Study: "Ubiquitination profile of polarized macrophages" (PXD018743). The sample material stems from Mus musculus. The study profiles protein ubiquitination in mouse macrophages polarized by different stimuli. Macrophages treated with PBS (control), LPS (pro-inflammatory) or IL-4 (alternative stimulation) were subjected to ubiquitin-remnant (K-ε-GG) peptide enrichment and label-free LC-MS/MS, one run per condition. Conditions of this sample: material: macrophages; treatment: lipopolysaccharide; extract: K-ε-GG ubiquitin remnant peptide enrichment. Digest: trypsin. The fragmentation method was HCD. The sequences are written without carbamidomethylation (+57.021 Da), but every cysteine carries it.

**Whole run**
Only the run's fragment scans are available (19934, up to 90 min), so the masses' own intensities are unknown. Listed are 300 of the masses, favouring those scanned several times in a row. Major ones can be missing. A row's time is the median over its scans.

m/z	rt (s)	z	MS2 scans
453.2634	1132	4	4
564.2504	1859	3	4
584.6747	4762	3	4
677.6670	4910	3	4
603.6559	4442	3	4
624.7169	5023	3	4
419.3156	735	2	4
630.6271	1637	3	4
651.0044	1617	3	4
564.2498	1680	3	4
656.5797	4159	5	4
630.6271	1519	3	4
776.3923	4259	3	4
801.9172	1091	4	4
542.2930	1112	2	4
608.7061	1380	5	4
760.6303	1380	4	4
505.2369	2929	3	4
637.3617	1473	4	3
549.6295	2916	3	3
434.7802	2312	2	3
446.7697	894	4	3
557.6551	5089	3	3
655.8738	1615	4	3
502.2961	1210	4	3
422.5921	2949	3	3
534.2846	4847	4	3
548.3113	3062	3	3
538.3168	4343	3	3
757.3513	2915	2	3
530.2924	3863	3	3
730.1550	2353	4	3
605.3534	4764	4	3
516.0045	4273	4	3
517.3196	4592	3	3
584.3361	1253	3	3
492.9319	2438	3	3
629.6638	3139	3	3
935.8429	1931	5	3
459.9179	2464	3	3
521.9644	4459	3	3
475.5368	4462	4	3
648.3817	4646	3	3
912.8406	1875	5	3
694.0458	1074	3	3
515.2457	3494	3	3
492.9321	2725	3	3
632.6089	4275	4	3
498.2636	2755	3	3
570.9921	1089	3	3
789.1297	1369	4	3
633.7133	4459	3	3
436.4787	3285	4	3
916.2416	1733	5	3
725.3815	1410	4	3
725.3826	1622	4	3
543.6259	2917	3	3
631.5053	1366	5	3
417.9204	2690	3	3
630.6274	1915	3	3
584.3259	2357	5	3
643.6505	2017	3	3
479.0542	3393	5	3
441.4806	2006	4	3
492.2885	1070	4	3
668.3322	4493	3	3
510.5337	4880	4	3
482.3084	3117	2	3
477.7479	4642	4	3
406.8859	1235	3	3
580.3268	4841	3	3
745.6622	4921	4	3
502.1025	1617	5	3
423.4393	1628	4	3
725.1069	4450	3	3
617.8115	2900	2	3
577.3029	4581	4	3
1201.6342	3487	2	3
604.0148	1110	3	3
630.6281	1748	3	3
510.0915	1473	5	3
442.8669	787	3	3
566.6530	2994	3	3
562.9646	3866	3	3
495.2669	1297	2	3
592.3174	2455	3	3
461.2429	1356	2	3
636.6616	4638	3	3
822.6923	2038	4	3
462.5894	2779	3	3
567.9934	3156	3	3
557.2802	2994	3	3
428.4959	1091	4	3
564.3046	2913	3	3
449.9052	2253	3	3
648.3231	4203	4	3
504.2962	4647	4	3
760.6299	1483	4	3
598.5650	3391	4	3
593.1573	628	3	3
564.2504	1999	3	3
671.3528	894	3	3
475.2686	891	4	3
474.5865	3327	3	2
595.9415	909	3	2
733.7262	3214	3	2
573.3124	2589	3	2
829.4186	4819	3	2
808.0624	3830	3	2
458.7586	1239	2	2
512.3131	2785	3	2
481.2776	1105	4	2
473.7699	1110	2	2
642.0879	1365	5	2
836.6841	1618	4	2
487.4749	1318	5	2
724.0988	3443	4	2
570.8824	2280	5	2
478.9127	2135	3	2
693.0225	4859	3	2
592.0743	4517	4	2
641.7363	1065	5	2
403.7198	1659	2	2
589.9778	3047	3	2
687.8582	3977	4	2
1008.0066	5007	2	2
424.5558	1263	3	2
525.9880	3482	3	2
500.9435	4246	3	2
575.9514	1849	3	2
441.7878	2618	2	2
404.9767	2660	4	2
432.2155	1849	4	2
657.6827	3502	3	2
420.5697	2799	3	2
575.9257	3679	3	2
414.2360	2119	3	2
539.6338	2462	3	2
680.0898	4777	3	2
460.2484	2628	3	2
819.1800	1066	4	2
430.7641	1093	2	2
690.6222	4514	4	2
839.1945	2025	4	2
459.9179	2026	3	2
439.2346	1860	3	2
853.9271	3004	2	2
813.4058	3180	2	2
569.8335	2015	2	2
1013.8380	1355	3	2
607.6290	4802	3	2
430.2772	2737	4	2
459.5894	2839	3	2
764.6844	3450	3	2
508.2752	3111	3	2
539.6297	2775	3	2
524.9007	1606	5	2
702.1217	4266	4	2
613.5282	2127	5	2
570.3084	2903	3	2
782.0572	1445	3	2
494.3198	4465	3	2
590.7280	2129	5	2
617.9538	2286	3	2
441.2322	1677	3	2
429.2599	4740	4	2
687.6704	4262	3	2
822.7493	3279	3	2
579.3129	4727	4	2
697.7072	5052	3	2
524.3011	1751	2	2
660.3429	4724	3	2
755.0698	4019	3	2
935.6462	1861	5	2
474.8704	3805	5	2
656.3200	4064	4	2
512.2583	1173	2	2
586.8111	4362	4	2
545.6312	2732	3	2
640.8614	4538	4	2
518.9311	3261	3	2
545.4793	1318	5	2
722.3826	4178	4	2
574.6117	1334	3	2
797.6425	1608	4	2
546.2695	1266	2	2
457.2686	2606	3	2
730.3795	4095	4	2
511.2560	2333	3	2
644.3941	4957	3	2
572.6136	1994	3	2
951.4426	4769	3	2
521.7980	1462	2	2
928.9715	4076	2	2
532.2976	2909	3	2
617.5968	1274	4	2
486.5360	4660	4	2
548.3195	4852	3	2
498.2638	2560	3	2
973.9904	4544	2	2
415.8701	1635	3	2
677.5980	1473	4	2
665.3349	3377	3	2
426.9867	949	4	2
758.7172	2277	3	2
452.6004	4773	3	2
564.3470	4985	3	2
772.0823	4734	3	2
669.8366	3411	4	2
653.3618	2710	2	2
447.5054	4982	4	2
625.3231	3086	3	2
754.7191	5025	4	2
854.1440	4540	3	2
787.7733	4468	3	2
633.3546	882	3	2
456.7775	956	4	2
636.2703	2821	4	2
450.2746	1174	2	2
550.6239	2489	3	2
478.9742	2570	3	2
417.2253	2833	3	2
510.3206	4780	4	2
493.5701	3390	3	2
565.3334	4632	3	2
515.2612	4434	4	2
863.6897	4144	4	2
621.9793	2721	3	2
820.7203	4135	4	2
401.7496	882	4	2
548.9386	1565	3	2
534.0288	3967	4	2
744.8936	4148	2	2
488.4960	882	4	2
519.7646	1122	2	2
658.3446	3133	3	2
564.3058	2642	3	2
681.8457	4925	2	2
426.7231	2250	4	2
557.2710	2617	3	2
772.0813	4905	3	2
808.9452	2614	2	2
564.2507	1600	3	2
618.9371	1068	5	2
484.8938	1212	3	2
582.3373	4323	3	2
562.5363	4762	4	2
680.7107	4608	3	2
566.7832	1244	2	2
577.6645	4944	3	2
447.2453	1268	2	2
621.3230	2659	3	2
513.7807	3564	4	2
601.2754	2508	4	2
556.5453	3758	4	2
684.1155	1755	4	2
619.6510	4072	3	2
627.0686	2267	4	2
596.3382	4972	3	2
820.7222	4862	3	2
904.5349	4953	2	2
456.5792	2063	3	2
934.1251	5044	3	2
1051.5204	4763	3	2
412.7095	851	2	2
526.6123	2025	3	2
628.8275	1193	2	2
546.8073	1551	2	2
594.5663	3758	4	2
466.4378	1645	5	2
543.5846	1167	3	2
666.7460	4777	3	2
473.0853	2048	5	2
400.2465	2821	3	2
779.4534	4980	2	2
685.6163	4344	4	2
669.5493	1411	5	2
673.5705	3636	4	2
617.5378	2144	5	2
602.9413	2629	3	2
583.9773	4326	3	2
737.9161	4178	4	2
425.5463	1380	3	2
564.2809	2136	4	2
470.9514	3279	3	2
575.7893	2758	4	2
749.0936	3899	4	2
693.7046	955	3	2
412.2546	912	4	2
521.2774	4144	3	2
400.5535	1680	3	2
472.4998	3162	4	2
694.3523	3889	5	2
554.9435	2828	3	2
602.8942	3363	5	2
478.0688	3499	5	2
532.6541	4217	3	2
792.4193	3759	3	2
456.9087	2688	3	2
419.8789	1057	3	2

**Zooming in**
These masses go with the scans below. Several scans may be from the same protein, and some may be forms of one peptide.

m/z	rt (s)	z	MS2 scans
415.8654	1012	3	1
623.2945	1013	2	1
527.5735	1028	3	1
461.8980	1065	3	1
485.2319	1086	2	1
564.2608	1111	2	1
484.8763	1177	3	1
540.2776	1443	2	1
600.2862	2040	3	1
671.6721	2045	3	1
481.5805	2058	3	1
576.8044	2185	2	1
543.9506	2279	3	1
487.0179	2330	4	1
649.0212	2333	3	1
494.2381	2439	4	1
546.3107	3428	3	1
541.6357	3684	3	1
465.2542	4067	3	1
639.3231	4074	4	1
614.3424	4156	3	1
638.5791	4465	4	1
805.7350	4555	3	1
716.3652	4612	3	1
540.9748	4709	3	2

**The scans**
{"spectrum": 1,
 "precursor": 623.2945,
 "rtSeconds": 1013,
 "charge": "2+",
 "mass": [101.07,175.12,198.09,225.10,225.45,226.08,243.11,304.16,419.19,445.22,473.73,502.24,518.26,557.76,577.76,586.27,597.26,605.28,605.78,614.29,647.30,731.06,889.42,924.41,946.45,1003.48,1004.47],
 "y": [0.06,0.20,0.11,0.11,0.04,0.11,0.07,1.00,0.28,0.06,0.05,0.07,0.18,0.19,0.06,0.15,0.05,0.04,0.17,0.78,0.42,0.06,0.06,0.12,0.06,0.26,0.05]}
Ions assigned:
| m/z | ion |
|---|---|
| 175.12 | y1+ |
| 304.16 | y2+ |
| 419.19 | y3+ |
| 518.26 | y4+ |
| 647.30 | y5+ |
| 889.42 | y6+ |
| 445.22 | y6++ |
| 946.45 | y7+ |
| 473.73 | y7++ |
| 1003.48 | y8+ |
| 502.24 | y8++ |
| 243.11 | b2+ |
| 225.10 | b2-H2O+ |
| 226.08 | b2-NH3+ |
| 924.41 | b8-H2O+ |
| 101.07 | a1+ |
| 614.29 | prec-H2O++ |
What it could be: {"QNGGK[GG]EVDER": "99%"}
Source protein: Protein mono-ADP-ribosyltransferase PARP12 (Parp12, Q8BZ20)

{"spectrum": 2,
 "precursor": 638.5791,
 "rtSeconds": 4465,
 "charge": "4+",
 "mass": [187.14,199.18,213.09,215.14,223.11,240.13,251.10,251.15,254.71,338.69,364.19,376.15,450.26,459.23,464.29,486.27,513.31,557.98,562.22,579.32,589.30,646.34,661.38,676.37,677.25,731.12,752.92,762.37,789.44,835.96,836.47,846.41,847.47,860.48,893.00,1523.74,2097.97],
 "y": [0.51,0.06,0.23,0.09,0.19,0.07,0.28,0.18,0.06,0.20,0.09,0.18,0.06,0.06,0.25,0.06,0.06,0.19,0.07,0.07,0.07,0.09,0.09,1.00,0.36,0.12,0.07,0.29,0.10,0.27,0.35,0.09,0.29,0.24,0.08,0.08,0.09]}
Ions assigned:
| m/z | ion |
|---|---|
| 464.29 | y4+ |
| 579.32 | y5+ |
| 676.37 | y6+ |
| 338.69 | y6++ |
| 789.44 | y7+ |
| 860.48 | y8+ |
| 251.15 | b2+ |
| 847.47 | b7+ |
| 1523.74 | b12+ |
| 762.37 | b12++ |
| 846.41 | b14++ |
| 213.09 | int PD |
| 240.13 | int PAA |
| 376.15 | int PDY |
| 677.25 | int PDYWD |
What it could be: {"LHGPK[GG]SIPDYWDPAALPDLGFK": "90%"}
Source protein: Protein mono-ADP-ribosyltransferase PARP12 (Parp12, Q8BZ20)

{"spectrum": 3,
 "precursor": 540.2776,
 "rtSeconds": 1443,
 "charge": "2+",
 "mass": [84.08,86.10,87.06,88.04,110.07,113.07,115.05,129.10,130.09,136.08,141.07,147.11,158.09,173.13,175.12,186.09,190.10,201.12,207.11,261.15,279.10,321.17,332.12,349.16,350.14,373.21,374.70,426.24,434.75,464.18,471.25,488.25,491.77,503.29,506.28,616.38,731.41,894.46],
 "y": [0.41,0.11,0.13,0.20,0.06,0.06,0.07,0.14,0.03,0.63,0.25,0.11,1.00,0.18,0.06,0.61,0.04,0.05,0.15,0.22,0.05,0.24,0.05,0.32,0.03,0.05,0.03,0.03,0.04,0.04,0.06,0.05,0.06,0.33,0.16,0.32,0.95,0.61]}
Ions assigned:
| m/z | ion |
|---|---|
| 147.11 | y1+ |
| 261.15 | y2+ |
| 503.29 | y3+ |
| 616.38 | y4+ |
| 894.46 | y6+ |
| 186.09 | b2+ |
| 464.18 | b4+ |
| 129.10 | y1-H2O+ |
| 130.09 | y1-NH3+ |
| 332.12 | b3-NH3+ |
| 87.06 | a1+ |
| 158.09 | a2+ |
| 279.10 | int YD |
| 471.25 | int DIK[GG] |
| 84.08 | imm K-NH3 |
| 86.10 | imm L/I |
| 88.04 | imm D |
| 136.08 | imm Y |
What it could be: {"NAYDIK[GG]NK": "99%"}
Source protein: Protein mono-ADP-ribosyltransferase PARP12 (Parp12, Q8BZ20)

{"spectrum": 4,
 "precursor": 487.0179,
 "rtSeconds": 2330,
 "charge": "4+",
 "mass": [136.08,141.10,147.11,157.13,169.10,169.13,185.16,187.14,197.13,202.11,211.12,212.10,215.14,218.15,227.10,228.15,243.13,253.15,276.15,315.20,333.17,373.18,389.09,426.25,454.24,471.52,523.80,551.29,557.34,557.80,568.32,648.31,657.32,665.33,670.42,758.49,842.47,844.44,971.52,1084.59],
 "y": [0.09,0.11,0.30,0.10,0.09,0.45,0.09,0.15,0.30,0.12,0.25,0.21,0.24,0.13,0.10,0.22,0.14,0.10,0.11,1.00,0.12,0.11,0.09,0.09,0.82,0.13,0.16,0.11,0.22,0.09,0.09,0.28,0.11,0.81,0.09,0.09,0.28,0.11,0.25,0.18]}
Ions assigned:
| m/z | ion |
|---|---|
| 147.11 | y1+ |
| 218.15 | y2+ |
| 315.20 | y3+ |
| 557.34 | y4+ |
| 670.42 | y5+ |
| 842.47 | y7+ |
| 971.52 | y8+ |
| 1084.59 | y9+ |
| 228.15 | b2+ |
| 454.24 | b4+ |
| 551.29 | b5+ |
| 276.15 | b5++ |
| 665.33 | b6+ |
| 333.17 | b6++ |
| 211.12 | b2-NH3+ |
| 648.31 | b6-NH3+ |
| 373.18 | b7-NH3++ |
| 844.44 | b8-NH3+ |
| 426.25 | a4+ |
| 141.10 | int PA-CO |
| 169.10 | int PA |
| 169.13 | int PV-CO |
| 197.13 | int PV |
| 212.10 | int PN |
| 215.14 | int IE-CO |
| 227.10 | int PE |
| 243.13 | int IE |
What it could be: {"ARPEPNPVIEGDLK[GG]PAK": "99%"}
Source protein: NADH dehydrogenase [ubiquinone] 1 alpha subcomplex subunit 8 (Ndufa8, Q9DCJ5)

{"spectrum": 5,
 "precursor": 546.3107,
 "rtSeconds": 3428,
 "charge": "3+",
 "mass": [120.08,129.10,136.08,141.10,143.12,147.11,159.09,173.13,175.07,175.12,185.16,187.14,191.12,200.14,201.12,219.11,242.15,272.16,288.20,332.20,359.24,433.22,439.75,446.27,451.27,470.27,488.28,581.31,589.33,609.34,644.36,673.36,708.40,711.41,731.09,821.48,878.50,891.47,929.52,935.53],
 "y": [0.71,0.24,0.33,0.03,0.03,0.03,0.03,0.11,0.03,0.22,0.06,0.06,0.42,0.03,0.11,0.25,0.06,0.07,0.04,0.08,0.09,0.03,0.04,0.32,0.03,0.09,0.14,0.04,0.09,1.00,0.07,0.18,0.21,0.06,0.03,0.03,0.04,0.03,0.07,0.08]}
Ions assigned:
| m/z | ion |
|---|---|
| 175.12 | y1+ |
| 288.20 | y2+ |
| 446.27 | y4+ |
| 609.34 | y5+ |
| 708.40 | y6+ |
| 821.48 | y7+ |
| 935.53 | y8+ |
| 219.11 | b2+ |
| 332.20 | b3+ |
| 929.52 | b7+ |
| 644.36 | y10-H2O++ |
| 191.12 | a2+ |
| 242.15 | int LQ |
| 272.16 | int GTI |
| 470.27 | int K[GG]NL |
| 120.08 | imm F |
| 136.08 | imm Y |
What it could be: {"AFLQK[GG]NLVYGTIR": "99%"}
Source protein: Protein mono-ADP-ribosyltransferase PARP12 (Parp12, Q8BZ20)

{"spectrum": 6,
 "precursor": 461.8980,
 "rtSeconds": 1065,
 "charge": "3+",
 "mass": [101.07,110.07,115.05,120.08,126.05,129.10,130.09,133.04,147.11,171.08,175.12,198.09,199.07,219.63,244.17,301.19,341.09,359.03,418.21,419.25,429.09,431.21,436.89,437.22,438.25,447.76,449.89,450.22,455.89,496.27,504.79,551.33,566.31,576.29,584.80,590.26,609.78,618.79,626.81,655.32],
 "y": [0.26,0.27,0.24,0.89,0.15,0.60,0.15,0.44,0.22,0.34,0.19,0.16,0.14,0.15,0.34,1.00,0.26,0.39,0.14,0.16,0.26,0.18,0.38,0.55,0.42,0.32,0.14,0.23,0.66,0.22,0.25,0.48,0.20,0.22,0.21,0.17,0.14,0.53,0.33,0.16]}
Ions assigned:
| m/z | ion |
|---|---|
| 147.11 | y1+ |
| 244.17 | y2+ |
| 301.19 | y3+ |
| 438.25 | y4+ |
| 219.63 | y4++ |
| 551.33 | y5+ |
| 447.76 | y7++ |
| 504.79 | y8++ |
| 584.80 | y9++ |
| 129.10 | y1-H2O+ |
| 130.09 | y1-NH3+ |
| 496.27 | y8-NH3++ |
| 576.29 | y9-NH3++ |
| 198.09 | b2-H2O+ |
| 199.07 | b2-NH3+ |
| 101.07 | a1+ |
| 455.89 | prec-H2O+++ |
| 110.07 | imm H |
| 133.04 | imm C(cam) |
What it could be: {"QSCNTK[GG]LHGPK": "99%"}
Source protein: Protein mono-ADP-ribosyltransferase PARP12 (Parp12, Q8BZ20)

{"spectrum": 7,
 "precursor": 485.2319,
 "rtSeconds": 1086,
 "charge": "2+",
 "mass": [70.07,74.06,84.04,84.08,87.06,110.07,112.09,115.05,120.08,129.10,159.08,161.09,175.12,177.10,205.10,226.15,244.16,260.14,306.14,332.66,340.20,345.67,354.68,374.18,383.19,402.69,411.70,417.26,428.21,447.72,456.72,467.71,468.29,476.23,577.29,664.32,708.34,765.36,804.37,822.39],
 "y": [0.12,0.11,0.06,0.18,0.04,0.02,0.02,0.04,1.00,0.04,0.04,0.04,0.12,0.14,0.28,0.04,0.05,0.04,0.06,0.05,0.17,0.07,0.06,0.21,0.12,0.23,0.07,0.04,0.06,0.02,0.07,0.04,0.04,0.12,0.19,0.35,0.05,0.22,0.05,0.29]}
Ions assigned:
| m/z | ion |
|---|---|
| 175.12 | y1+ |
| 417.26 | y2+ |
| 577.29 | y3+ |
| 664.32 | y4+ |
| 332.66 | y4++ |
| 765.36 | y5+ |
| 383.19 | y5++ |
| 822.39 | y6+ |
| 411.70 | y6++ |
| 205.10 | b2+ |
| 306.14 | b3+ |
| 374.18 | y5-H2O++ |
| 804.37 | y6-H2O+ |
| 402.69 | y6-H2O++ |
| 177.10 | a2+ |
| 476.23 | prec-H2O++ |
| 159.08 | int GT |
| 74.06 | imm T |
| 112.09 | imm R-NH3 |
| 120.08 | imm F |
What it could be: {"FGTSCK[GG]R": "99%"}
Source protein: Protein mono-ADP-ribosyltransferase PARP12 (Parp12, Q8BZ20)

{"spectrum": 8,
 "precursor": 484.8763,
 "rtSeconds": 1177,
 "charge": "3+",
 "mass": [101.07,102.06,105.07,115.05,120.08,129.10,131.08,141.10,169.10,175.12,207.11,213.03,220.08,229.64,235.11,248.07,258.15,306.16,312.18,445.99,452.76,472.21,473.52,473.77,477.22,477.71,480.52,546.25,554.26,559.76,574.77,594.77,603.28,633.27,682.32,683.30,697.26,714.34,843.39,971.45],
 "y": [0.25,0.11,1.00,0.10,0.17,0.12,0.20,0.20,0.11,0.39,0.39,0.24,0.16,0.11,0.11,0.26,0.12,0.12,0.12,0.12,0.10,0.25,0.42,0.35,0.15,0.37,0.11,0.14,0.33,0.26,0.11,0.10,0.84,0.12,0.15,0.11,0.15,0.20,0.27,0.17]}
Ions assigned:
| m/z | ion |
|---|---|
| 175.12 | y1+ |
| 312.18 | y2+ |
| 472.21 | y3+ |
| 714.34 | y4+ |
| 843.39 | y5+ |
| 971.45 | y6+ |
| 559.76 | y7++ |
| 603.28 | y8++ |
| 683.30 | y9++ |
| 248.07 | b2+ |
| 477.22 | y6-H2O++ |
| 477.71 | y6-NH3++ |
| 594.77 | y8-NH3++ |
| 220.08 | a2+ |
| 207.11 | int SF-CO |
| 235.11 | int SF |
| 101.07 | imm Q |
| 102.06 | imm E |
| 120.08 | imm F |
What it could be: {"SCSFQEK[GG]CHR": "99%"}
Source protein: Protein mono-ADP-ribosyltransferase PARP12 (Parp12, Q8BZ20)

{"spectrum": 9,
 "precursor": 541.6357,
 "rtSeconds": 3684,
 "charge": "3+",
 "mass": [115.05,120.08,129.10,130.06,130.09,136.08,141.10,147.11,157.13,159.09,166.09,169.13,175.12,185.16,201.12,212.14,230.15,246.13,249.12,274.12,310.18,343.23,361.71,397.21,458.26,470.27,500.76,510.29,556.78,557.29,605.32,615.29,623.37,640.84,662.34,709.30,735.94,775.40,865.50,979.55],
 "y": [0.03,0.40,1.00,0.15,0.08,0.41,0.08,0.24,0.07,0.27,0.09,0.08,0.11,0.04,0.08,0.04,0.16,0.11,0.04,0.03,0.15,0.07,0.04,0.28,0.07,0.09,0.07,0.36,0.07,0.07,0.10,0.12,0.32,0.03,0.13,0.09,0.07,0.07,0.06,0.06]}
Ions assigned:
| m/z | ion |
|---|---|
| 147.11 | y1+ |
| 310.18 | y2+ |
| 397.21 | y3+ |
| 510.29 | y4+ |
| 623.37 | y5+ |
| 979.55 | y7+ |
| 230.15 | b2+ |
| 343.23 | b3+ |
| 458.26 | b4+ |
| 500.76 | b7++ |
| 129.10 | y1-H2O+ |
| 130.09 | y1-NH3+ |
| 212.14 | b2-H2O+ |
| 201.12 | int LS |
| 470.27 | int NK[GG]I |
| 136.08 | imm Y |
| 159.09 | imm W |
What it could be: {"TKIDWNK[GG]ILSYK": "99%"}
Source protein: F-actin-capping protein subunit alpha-1 (Capza1, P47753) (or a close relative)

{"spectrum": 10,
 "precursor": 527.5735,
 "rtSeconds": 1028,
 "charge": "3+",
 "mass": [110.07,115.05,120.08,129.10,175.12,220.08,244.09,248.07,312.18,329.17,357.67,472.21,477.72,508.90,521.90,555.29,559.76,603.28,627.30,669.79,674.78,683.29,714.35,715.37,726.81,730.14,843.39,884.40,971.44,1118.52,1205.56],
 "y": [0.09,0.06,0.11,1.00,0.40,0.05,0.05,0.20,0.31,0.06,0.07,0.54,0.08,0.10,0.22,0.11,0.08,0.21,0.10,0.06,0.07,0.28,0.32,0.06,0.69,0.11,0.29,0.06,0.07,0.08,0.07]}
Compared with scan 8, the neutral mass is about 128.09 Da heavier. The peaks in common include that scan's y2+, y3+, y4+, y5+, y6+, y7++, y8++ and y9++.
Ions assigned:
| m/z | ion |
|---|---|
| 175.12 | y1+ |
| 312.18 | y2+ |
| 472.21 | y3+ |
| 714.35 | y4+ |
| 357.67 | y4++ |
| 843.39 | y5+ |
| 971.44 | y6+ |
| 1118.52 | y7+ |
| 559.76 | y7++ |
| 603.28 | y8++ |
| 683.29 | y9++ |
| 726.81 | y10++ |
| 477.72 | y6-NH3++ |
| 674.78 | y9-NH3++ |
| 521.90 | prec-NH3+++ |
| 220.08 | int SC-CO |
| 248.07 | int SC |
| 110.07 | imm H |
| 120.08 | imm F |
What it could be: {"KSCSFQEK[GG]CHR": "99%"}
Source protein: Protein mono-ADP-ribosyltransferase PARP12 (Parp12, Q8BZ20)

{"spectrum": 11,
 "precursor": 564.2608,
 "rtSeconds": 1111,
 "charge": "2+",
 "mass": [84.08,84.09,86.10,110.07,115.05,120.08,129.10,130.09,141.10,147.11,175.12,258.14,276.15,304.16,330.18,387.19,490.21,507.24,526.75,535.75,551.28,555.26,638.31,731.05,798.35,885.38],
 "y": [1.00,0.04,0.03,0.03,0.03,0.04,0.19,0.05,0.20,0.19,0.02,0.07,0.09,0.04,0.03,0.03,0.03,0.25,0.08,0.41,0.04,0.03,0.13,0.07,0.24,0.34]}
Ions assigned:
| m/z | ion |
|---|---|
| 147.11 | y1+ |
| 276.15 | y2+ |
| 551.28 | y4+ |
| 638.31 | y5+ |
| 798.35 | y6+ |
| 885.38 | y7+ |
| 330.18 | b2+ |
| 490.21 | b3+ |
| 129.10 | y1-H2O+ |
| 130.09 | y1-NH3+ |
| 258.14 | y2-H2O+ |
| 387.19 | y3-NH3+ |
| 555.26 | prec-H2O++ |
| 84.08 | imm K-NH3 |
| 120.08 | imm F |
What it could be: {"K[GG]SCSFQEK": "99%"}
Source protein: Protein mono-ADP-ribosyltransferase PARP12 (Parp12, Q8BZ20)

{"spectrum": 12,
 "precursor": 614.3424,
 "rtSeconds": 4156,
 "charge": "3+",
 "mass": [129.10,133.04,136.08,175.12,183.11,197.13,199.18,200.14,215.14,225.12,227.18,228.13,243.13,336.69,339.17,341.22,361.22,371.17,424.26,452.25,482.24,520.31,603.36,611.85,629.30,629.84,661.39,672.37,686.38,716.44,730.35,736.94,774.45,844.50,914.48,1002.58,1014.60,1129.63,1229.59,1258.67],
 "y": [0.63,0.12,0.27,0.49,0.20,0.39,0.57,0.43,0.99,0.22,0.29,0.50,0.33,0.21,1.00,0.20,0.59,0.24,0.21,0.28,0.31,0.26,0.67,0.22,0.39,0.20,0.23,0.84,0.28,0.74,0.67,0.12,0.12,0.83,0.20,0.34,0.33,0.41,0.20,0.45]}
Ions assigned:
| m/z | ion |
|---|---|
| 175.12 | y1+ |
| 361.22 | y3+ |
| 603.36 | y4+ |
| 716.44 | y5+ |
| 844.50 | y6+ |
| 1014.60 | y8+ |
| 1129.63 | y9+ |
| 1258.67 | y10+ |
| 629.84 | y10++ |
| 686.38 | y11++ |
| 243.13 | b2+ |
| 225.12 | b2-H2O+ |
| 339.17 | b3-H2O+ |
| 452.25 | b4-H2O+ |
| 215.14 | a2+ |
| 199.18 | int LI-CO |
| 200.14 | int LN-CO |
| 227.18 | int LI |
| 228.13 | int LN |
| 341.22 | int LNL |
What it could be: {"ELNLIEDGLQLK[GG]SVR": "99%"}
Source protein: Interferon activated gene 207 (Ifi207, E9Q3L4)

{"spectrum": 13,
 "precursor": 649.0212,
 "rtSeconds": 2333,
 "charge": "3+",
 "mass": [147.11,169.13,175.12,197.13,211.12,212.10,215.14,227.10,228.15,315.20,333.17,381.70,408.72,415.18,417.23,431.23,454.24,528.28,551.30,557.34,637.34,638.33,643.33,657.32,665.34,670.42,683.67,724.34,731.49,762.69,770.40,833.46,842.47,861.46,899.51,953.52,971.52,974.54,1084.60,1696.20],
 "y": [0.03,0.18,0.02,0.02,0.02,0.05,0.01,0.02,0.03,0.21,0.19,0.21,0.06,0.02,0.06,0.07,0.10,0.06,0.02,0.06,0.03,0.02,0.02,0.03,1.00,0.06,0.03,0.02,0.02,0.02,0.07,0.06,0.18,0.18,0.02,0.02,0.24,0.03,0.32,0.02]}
The same neutral mass as scan 4, in a different charge state and at about the same time. The peaks in common include scan 4's b6++, y1+, y3+, y4+, y5+, y7+, y8+ and y9+.
Ions assigned:
| m/z | ion |
|---|---|
| 147.11 | y1+ |
| 315.20 | y3+ |
| 557.34 | y4+ |
| 670.42 | y5+ |
| 842.47 | y7+ |
| 971.52 | y8+ |
| 1084.60 | y9+ |
| 228.15 | b2+ |
| 454.24 | b4+ |
| 665.34 | b6+ |
| 333.17 | b6++ |
| 381.70 | b7++ |
| 861.46 | b8+ |
| 431.23 | b8++ |
| 974.54 | b9+ |
| 211.12 | b2-NH3+ |
| 637.34 | a6+ |
| 833.46 | a8+ |
| 169.13 | int PV-CO |
| 197.13 | int PV |
| 212.10 | int PN |
| 227.10 | int PE |
| 415.18 | int IEGD |
| 528.28 | int GDLK[GG] |
What it could be: {"ARPEPNPVIEGDLK[GG]PAK": "99%"}
Source protein: NADH dehydrogenase [ubiquinone] 1 alpha subcomplex subunit 8 (Ndufa8, Q9DCJ5)

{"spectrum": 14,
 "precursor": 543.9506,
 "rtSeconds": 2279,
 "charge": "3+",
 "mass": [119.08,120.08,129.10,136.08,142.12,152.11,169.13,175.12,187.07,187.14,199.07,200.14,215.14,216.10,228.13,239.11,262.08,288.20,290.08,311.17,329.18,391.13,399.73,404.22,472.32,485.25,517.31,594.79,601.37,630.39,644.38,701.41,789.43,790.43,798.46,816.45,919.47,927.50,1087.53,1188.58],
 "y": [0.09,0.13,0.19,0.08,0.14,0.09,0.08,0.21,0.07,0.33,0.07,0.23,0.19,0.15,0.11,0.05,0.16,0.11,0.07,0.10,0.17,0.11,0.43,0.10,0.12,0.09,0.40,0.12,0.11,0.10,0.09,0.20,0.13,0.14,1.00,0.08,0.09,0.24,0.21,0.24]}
Ions assigned:
| m/z | ion |
|---|---|
| 175.12 | y1+ |
| 288.20 | y2+ |
| 644.38 | y4+ |
| 701.41 | y5+ |
| 798.46 | y6+ |
| 399.73 | y6++ |
| 927.50 | y7+ |
| 1087.53 | y8+ |
| 1188.58 | y9+ |
| 594.79 | y9++ |
| 215.14 | b2+ |
| 329.18 | b3+ |
| 311.17 | b3-H2O+ |
| 187.14 | a2+ |
| 200.14 | int NI-CO |
| 216.10 | int TN |
| 228.13 | int NI |
| 262.08 | int TC |
| 290.08 | int CE |
| 391.13 | int TCE |
What it could be: {"LTNITCEPGNK[GG]LR": "99%"}
Source protein: Interferon activated gene 207 (Ifi207, E9Q3L4)

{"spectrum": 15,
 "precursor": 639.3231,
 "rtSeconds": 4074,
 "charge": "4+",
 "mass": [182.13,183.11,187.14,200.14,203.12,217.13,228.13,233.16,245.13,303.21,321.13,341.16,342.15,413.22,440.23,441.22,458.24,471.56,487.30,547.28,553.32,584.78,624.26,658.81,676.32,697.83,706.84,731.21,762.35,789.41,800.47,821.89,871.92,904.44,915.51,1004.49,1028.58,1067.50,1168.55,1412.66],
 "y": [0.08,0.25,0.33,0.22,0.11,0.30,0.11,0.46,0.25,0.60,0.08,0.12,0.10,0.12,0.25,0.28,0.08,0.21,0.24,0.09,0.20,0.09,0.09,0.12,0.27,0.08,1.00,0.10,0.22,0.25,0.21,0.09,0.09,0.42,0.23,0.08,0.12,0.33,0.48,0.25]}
Ions assigned:
| m/z | ion |
|---|---|
| 303.21 | y2+ |
| 547.28 | y4+ |
| 676.32 | y5+ |
| 789.41 | y6+ |
| 904.44 | y7+ |
| 1067.50 | y8+ |
| 1168.55 | y9+ |
| 584.78 | y9++ |
| 1412.66 | y11+ |
| 706.84 | y11++ |
| 471.56 | y11+++ |
| 821.89 | y13++ |
| 228.13 | b2+ |
| 458.24 | b4+ |
| 697.83 | y11-H2O++ |
| 762.35 | y12-H2O++ |
| 341.16 | b3-H2O+ |
| 342.15 | b3-NH3+ |
| 440.23 | b4-H2O+ |
| 441.22 | b4-NH3+ |
| 553.32 | b5-H2O+ |
| 200.14 | a2+ |
| 217.13 | int PF-CO |
| 245.13 | int PF |
| 624.26 | int PFTYD |
What it could be: {"QVMVLK[GG]VTEPFTYDLEEDKR": "90%"}
Source protein: Interferon activated gene 207 (Ifi207, E9Q3L4)

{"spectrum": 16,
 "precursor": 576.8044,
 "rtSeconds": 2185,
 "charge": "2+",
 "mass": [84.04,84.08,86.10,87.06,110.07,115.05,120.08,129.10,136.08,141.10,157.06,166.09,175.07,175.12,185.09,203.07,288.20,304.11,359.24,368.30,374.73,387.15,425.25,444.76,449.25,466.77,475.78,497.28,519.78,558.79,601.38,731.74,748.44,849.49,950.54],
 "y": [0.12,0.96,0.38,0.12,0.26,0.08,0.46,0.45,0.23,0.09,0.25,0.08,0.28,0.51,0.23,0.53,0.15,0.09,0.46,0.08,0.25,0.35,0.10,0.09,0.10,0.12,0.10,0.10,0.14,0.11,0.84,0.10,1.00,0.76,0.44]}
Ions assigned:
| m/z | ion |
|---|---|
| 175.12 | y1+ |
| 288.20 | y2+ |
| 359.24 | y3+ |
| 601.38 | y4+ |
| 748.44 | y5+ |
| 374.73 | y5++ |
| 849.49 | y6+ |
| 425.25 | y6++ |
| 950.54 | y7+ |
| 475.78 | y7++ |
| 203.07 | b2+ |
| 304.11 | b3+ |
| 466.77 | y7-H2O++ |
| 387.15 | b4-H2O+ |
| 175.07 | a2+ |
| 86.10 | imm L/I |
| 120.08 | imm F |
What it could be: {"SDTTFK[GG]ALR": "99%"}
Source protein: F-actin-capping protein subunit alpha-1 (Capza1, P47753) (or a close relative)

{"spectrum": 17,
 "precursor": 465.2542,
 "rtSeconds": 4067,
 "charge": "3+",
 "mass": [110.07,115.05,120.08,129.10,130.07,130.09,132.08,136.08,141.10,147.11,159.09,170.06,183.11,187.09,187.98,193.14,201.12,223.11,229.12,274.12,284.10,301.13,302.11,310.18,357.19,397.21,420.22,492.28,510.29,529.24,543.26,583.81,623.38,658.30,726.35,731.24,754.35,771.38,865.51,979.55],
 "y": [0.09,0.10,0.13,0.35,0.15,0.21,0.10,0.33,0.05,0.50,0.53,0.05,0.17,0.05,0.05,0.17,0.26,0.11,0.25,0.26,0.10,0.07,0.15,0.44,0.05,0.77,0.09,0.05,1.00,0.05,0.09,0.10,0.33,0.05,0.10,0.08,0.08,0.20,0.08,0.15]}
Relative to scan 9, the neutral mass is about 229.14 Da lighter. Shared peaks include scan 9's y1+, y2+, y3+, y4+, y5+ and y7+. Moved by the same mass: that scan's b4+ to 229.12 (b2+ here).
Ions assigned:
| m/z | ion |
|---|---|
| 147.11 | y1+ |
| 310.18 | y2+ |
| 397.21 | y3+ |
| 510.29 | y4+ |
| 623.38 | y5+ |
| 865.51 | y6+ |
| 979.55 | y7+ |
| 229.12 | b2+ |
| 529.24 | b4+ |
| 771.38 | b5+ |
| 129.10 | y1-H2O+ |
| 130.09 | y1-NH3+ |
| 492.28 | y4-H2O+ |
| 754.35 | b5-NH3+ |
| 201.12 | a2+ |
| 274.12 | int DW-CO |
| 301.13 | int WN |
| 302.11 | int DW |
| 357.19 | int NK[GG] |
| 543.26 | int WNK[GG] |
| 658.30 | int DWNK[GG] |
| 136.08 | imm Y |
| 159.09 | imm W |
What it could be: {"IDWNK[GG]ILSYK": "99%"}
Source protein: F-actin-capping protein subunit alpha-1 (Capza1, P47753) (or a close relative)

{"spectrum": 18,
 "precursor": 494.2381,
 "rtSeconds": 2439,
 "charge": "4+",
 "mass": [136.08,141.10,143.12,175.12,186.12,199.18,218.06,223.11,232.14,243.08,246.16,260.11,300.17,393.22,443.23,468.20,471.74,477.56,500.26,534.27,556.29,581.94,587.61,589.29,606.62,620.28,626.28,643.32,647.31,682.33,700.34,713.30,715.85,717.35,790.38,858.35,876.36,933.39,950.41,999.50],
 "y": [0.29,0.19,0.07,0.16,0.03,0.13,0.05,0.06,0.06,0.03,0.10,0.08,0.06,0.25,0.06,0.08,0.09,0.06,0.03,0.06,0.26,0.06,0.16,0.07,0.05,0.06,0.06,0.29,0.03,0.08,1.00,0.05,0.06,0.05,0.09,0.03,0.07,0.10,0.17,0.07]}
Ions assigned:
| m/z | ion |
|---|---|
| 175.12 | y1+ |
| 246.16 | y2+ |
| 393.22 | y3+ |
| 556.29 | y4+ |
| 643.32 | y5+ |
| 700.34 | y6+ |
| 471.74 | y7++ |
| 999.50 | y8+ |
| 500.26 | y8++ |
| 260.11 | b2+ |
| 682.33 | y6-H2O+ |
| 218.06 | int CG |
| 300.17 | int GK[GG] |
| 468.20 | int CGLH |
| 136.08 | imm Y |
What it could be: {"VCGLHGTSYGK[GG]GSYFAR": "99%"}
Source protein: Protein mono-ADP-ribosyltransferase PARP12 (Parp12, Q8BZ20)

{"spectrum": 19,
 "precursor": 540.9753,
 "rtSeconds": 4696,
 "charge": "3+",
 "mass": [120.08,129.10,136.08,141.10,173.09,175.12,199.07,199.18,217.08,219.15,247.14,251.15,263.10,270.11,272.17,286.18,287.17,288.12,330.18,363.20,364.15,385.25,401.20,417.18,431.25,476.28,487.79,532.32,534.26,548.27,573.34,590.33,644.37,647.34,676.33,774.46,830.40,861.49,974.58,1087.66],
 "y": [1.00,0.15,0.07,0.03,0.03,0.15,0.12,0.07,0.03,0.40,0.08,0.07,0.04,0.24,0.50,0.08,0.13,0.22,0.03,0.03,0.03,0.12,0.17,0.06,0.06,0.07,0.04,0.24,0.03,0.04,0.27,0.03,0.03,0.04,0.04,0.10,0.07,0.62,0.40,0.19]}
Ions assigned:
| m/z | ion |
|---|---|
| 175.12 | y1+ |
| 272.17 | y2+ |
| 385.25 | y3+ |
| 532.32 | y4+ |
| 774.46 | y5+ |
| 861.49 | y6+ |
| 431.25 | y6++ |
| 974.58 | y7+ |
| 487.79 | y7++ |
| 1087.66 | y8+ |
| 247.14 | b2+ |
| 534.26 | b5+ |
| 647.34 | b6+ |
| 219.15 | a2+ |
| 173.09 | int TA |
| 199.07 | int DT-H2O |
| 217.08 | int DT |
| 263.10 | int FD |
| 270.11 | int DTA-H2O |
| 286.18 | int TAL |
| 288.12 | int DTA |
| 330.18 | int SK[GG] |
| 364.15 | int FDT |
| 401.20 | int DTAL |
| 590.33 | int ISK[GG]F |
| 120.08 | imm F |
What it could be: {"VFDTALISK[GG]FIPR": "99%"}
Source protein: Interferon activated gene 207 (Ifi207, E9Q3L4)

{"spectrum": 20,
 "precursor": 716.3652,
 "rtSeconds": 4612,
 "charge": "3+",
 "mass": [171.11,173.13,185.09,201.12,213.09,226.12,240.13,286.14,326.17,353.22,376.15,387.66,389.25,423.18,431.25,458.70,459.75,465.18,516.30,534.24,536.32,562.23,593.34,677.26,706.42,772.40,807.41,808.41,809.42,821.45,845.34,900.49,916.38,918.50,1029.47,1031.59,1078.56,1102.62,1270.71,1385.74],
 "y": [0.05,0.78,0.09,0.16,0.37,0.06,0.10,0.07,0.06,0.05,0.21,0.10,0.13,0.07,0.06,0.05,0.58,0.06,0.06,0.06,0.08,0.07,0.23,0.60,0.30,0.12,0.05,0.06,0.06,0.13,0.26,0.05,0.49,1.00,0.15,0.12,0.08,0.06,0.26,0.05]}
Ions assigned:
| m/z | ion |
|---|---|
| 389.25 | y2+ |
| 536.32 | y3+ |
| 593.34 | y4+ |
| 706.42 | y5+ |
| 821.45 | y6+ |
| 918.50 | y7+ |
| 459.75 | y7++ |
| 1031.59 | y8+ |
| 516.30 | y8++ |
| 1102.62 | y9+ |
| 1270.71 | y11+ |
| 1385.74 | y12+ |
| 201.12 | b2+ |
| 900.49 | y7-H2O+ |
| 173.13 | a2+ |
| 171.11 | int LG |
| 185.09 | int PD-CO |
| 213.09 | int PD |
| 240.13 | int PAA |
| 286.14 | int DLG |
| 326.17 | int IPD |
| 353.22 | int PAAL |
| 376.15 | int PDY |
| 465.18 | int DYW |
| 562.23 | int PDYW |
| 677.26 | int PDYWD |
| 772.40 | int PDLGFK[GG] |
What it could be: {"SIPDYWDPAALPDLGFK[GG]K": "98%"}
Source protein: Protein mono-ADP-ribosyltransferase PARP12 (Parp12, Q8BZ20)

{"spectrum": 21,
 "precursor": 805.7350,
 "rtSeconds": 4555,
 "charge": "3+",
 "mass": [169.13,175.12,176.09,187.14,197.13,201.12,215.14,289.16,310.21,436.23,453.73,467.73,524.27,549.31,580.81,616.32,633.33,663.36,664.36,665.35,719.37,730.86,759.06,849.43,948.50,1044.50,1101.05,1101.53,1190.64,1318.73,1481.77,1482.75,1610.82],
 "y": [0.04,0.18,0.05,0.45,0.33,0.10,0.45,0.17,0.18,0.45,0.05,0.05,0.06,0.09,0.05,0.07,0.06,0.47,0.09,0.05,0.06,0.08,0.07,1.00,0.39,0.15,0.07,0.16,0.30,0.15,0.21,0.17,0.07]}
Ions assigned:
| m/z | ion |
|---|---|
| 175.12 | y1+ |
| 289.16 | y2+ |
| 436.23 | y3+ |
| 549.31 | y4+ |
| 663.36 | y5+ |
| 849.43 | y6+ |
| 948.50 | y7+ |
| 1190.64 | y8+ |
| 1318.73 | y9+ |
| 1481.77 | y10+ |
| 1610.82 | y11+ |
| 1044.50 | y16++ |
| 1101.05 | y17++ |
| 215.14 | b2+ |
| 197.13 | b2-H2O+ |
| 310.21 | b3-H2O+ |
| 187.14 | a2+ |
| 201.12 | int LS |
| 633.33 | int YQK[GG]V |
What it could be: {"ITLSSSSEEYQK[GG]VWNIFNR": "99%"}
Source protein: Protein mono-ADP-ribosyltransferase PARP12 (Parp12, Q8BZ20)

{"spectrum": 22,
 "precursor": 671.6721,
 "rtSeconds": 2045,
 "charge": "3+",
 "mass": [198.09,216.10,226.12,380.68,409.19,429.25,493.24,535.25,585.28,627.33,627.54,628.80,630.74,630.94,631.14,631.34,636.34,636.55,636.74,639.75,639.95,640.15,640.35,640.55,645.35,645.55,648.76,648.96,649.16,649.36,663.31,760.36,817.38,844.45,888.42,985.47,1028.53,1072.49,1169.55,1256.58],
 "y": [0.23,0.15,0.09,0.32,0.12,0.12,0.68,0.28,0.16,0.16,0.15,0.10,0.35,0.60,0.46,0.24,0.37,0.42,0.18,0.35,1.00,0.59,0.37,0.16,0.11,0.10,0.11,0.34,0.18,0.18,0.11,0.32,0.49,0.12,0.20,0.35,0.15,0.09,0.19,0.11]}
Ions assigned:
| m/z | ion |
|---|---|
| 535.25 | y5+ |
| 663.31 | y6+ |
| 760.36 | y7+ |
| 380.68 | y7++ |
| 817.38 | y8+ |
| 409.19 | y8++ |
| 888.42 | y9+ |
| 985.47 | y10+ |
| 493.24 | y10++ |
| 1072.49 | y11+ |
| 1169.55 | y12+ |
| 585.28 | y12++ |
| 1256.58 | y13+ |
| 628.80 | y13++ |
| 216.10 | b3+ |
| 844.45 | b8+ |
| 1028.53 | b10+ |
| 627.33 | b13++ |
| 198.09 | b3-H2O+ |
| 640.35 | b6-H2O+ |
| 226.12 | int PQ |
| 429.25 | int SK[GG]V |
What it could be: {"GSALSK[GG]VSPSPAGPQGSSER": "99%"}
Source protein: Protein mono-ADP-ribosyltransferase PARP12 (Parp12, Q8BZ20)

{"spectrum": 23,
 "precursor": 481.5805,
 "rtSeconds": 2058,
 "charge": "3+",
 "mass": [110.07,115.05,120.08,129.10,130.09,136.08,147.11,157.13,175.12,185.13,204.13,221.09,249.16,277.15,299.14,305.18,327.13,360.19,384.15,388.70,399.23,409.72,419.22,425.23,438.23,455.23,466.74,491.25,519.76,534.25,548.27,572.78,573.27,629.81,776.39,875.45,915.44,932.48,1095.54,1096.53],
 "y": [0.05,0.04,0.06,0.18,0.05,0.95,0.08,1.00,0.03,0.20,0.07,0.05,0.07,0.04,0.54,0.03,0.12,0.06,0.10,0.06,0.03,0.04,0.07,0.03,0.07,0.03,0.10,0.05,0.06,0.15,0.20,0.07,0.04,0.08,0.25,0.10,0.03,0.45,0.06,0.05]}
Ions assigned:
| m/z | ion |
|---|---|
| 147.11 | y1+ |
| 204.13 | y2+ |
| 305.18 | y3+ |
| 419.22 | y4+ |
| 534.25 | y5+ |
| 776.39 | y6+ |
| 388.70 | y6++ |
| 875.45 | y7+ |
| 438.23 | y7++ |
| 932.48 | y8+ |
| 466.74 | y8++ |
| 1095.54 | y9+ |
| 548.27 | y9++ |
| 629.81 | y10++ |
| 185.13 | b2+ |
| 129.10 | y1-H2O+ |
| 130.09 | y1-NH3+ |
| 915.44 | y8-NH3+ |
| 157.13 | a2+ |
| 221.09 | int YG |
| 249.16 | int IY-CO |
| 277.15 | int IY |
| 299.14 | int YY-CO |
| 327.13 | int YY |
| 384.15 | int YYG |
| 399.23 | int GVK[GG] |
| 136.08 | imm Y |
What it could be: {"AIYYGVK[GG]DNTGK": "99%"}
Source protein: Interferon activated gene 207 (Ifi207, E9Q3L4)

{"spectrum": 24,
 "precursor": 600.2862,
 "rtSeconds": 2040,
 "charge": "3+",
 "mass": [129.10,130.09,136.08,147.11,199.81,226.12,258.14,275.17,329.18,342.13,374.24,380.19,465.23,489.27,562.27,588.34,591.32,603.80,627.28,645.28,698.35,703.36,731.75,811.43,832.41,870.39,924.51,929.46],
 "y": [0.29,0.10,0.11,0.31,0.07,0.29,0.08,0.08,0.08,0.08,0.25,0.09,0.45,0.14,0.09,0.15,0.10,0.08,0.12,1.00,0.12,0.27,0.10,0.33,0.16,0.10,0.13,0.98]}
Ions assigned:
| m/z | ion |
|---|---|
| 147.11 | y1+ |
| 374.24 | y4+ |
| 489.27 | y5+ |
| 588.34 | y6+ |
| 703.36 | y7+ |
| 832.41 | y8+ |
| 929.46 | y9+ |
| 465.23 | y9++ |
| 645.28 | b5+ |
| 870.39 | b7+ |
| 129.10 | y1-H2O+ |
| 130.09 | y1-NH3+ |
| 627.28 | b5-H2O+ |
| 226.12 | int PQ |
| 342.13 | int PED |
What it could be: {"K[GG]EASDPQPEDVDGGLK": "99%"}
Source protein: F-actin-capping protein subunit alpha-1 (Capza1, P47753)

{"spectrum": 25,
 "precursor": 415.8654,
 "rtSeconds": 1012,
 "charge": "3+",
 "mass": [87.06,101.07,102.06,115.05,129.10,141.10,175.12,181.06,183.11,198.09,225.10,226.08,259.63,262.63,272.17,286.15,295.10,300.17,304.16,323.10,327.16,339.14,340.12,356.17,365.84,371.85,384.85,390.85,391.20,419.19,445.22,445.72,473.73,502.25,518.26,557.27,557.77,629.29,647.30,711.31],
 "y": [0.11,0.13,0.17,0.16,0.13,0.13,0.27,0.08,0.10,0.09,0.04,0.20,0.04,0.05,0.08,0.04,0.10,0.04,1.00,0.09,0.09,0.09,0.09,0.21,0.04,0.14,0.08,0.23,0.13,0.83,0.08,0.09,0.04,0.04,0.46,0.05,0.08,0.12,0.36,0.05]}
The same neutral mass as scan 1, at another charge and at about the same time. The peaks in common include that scan's y1+, y2+, y3+, y4+, y5+, y6++, y7++ and y8++.
Ions assigned:
| m/z | ion |
|---|---|
| 175.12 | y1+ |
| 304.16 | y2+ |
| 419.19 | y3+ |
| 518.26 | y4+ |
| 259.63 | y4++ |
| 647.30 | y5+ |
| 445.22 | y6++ |
| 473.73 | y7++ |
| 502.25 | y8++ |
| 286.15 | y2-H2O+ |
| 629.29 | y5-H2O+ |
| 225.10 | b2-H2O+ |
| 226.08 | b2-NH3+ |
| 339.14 | b4-H2O+ |
| 340.12 | b4-NH3+ |
| 711.31 | b6-NH3+ |
| 101.07 | a1+ |
| 115.05 | int GG |
| 272.17 | int GK[GG]-CO |
| 300.17 | int GK[GG] |
| 87.06 | imm N |
| 102.06 | imm E |
| 445.72 | y6++ isotope |
What it could be: {"QNGGK[GG]EVDER": "99%"}
Source protein: Protein mono-ADP-ribosyltransferase PARP12 (Parp12, Q8BZ20)

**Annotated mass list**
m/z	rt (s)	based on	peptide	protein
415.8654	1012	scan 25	QNGGK[GG]EVDER	Parp12
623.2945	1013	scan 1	QNGGK[GG]EVDER	Parp12
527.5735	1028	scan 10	KSCSFQEK[GG]CHR	Parp12
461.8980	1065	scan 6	QSCNTK[GG]LHGPK	Parp12
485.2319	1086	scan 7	FGTSCK[GG]R	Parp12
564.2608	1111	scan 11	K[GG]SCSFQEK	Parp12
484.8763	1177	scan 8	SCSFQEK[GG]CHR	Parp12
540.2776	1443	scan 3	NAYDIK[GG]NK	Parp12
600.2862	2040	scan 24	K[GG]EASDPQPEDVDGGLK	Capza1
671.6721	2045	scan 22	GSALSK[GG]VSPSPAGPQGSSER	Parp12
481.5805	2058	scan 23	AIYYGVK[GG]DNTGK	Ifi207
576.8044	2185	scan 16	SDTTFK[GG]ALR	Capza1 (or a close relative)
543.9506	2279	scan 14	LTNITCEPGNK[GG]LR	Ifi207
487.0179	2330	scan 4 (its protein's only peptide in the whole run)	ARPEPNPVIEGDLK[GG]PAK	Ndufa8 (rests on one peptide)
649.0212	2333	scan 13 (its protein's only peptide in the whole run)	ARPEPNPVIEGDLK[GG]PAK	Ndufa8 (rests on one peptide)
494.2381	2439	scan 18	VCGLHGTSYGK[GG]GSYFAR	Parp12
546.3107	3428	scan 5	AFLQK[GG]NLVYGTIR	Parp12
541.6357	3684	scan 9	TKIDWNK[GG]ILSYK	Capza1 (or a close relative)
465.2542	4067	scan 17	IDWNK[GG]ILSYK	Capza1 (or a close relative)
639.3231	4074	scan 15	QVMVLK[GG]VTEPFTYDLEEDKR	Ifi207
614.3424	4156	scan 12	ELNLIEDGLQLK[GG]SVR	Ifi207
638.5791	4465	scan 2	LHGPK[GG]SIPDYWDPAALPDLGFK	Parp12
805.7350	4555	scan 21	ITLSSSSEEYQK[GG]VWNIFNR	Parp12
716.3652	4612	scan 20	SIPDYWDPAALPDLGFK[GG]K	Parp12
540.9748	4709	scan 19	VFDTALISK[GG]FIPR	Ifi207

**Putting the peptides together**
- Scans 1, 2, 3, 5, 6, 7, 8, 10, 11, 18, 20, 21, 22 and 25: 13 peptides of Protein mono-ADP-ribosyltransferase PARP12 (Parp12, Q8BZ20). These scans cover residues 200-206, 238-265, 292-302, 452-464, 482-529, 561-570 and 593-609 of its 711 residues.
- Scans 9, 16, 17 and 24: 4 peptides of F-actin-capping protein subunit alpha-1 (Capza1, P47753). These scans cover residues 103-118, 251-259 and 267-278 of its 286 residues. 3 of the peptides could also come from a close relative.
- Scans 12, 14, 15, 19 and 23: 5 peptides of Interferon activated gene 207 (Ifi207, E9Q3L4). These scans cover residues 793-812, 829-841, 916-927, 936-948 and 953-967 of its 978 residues.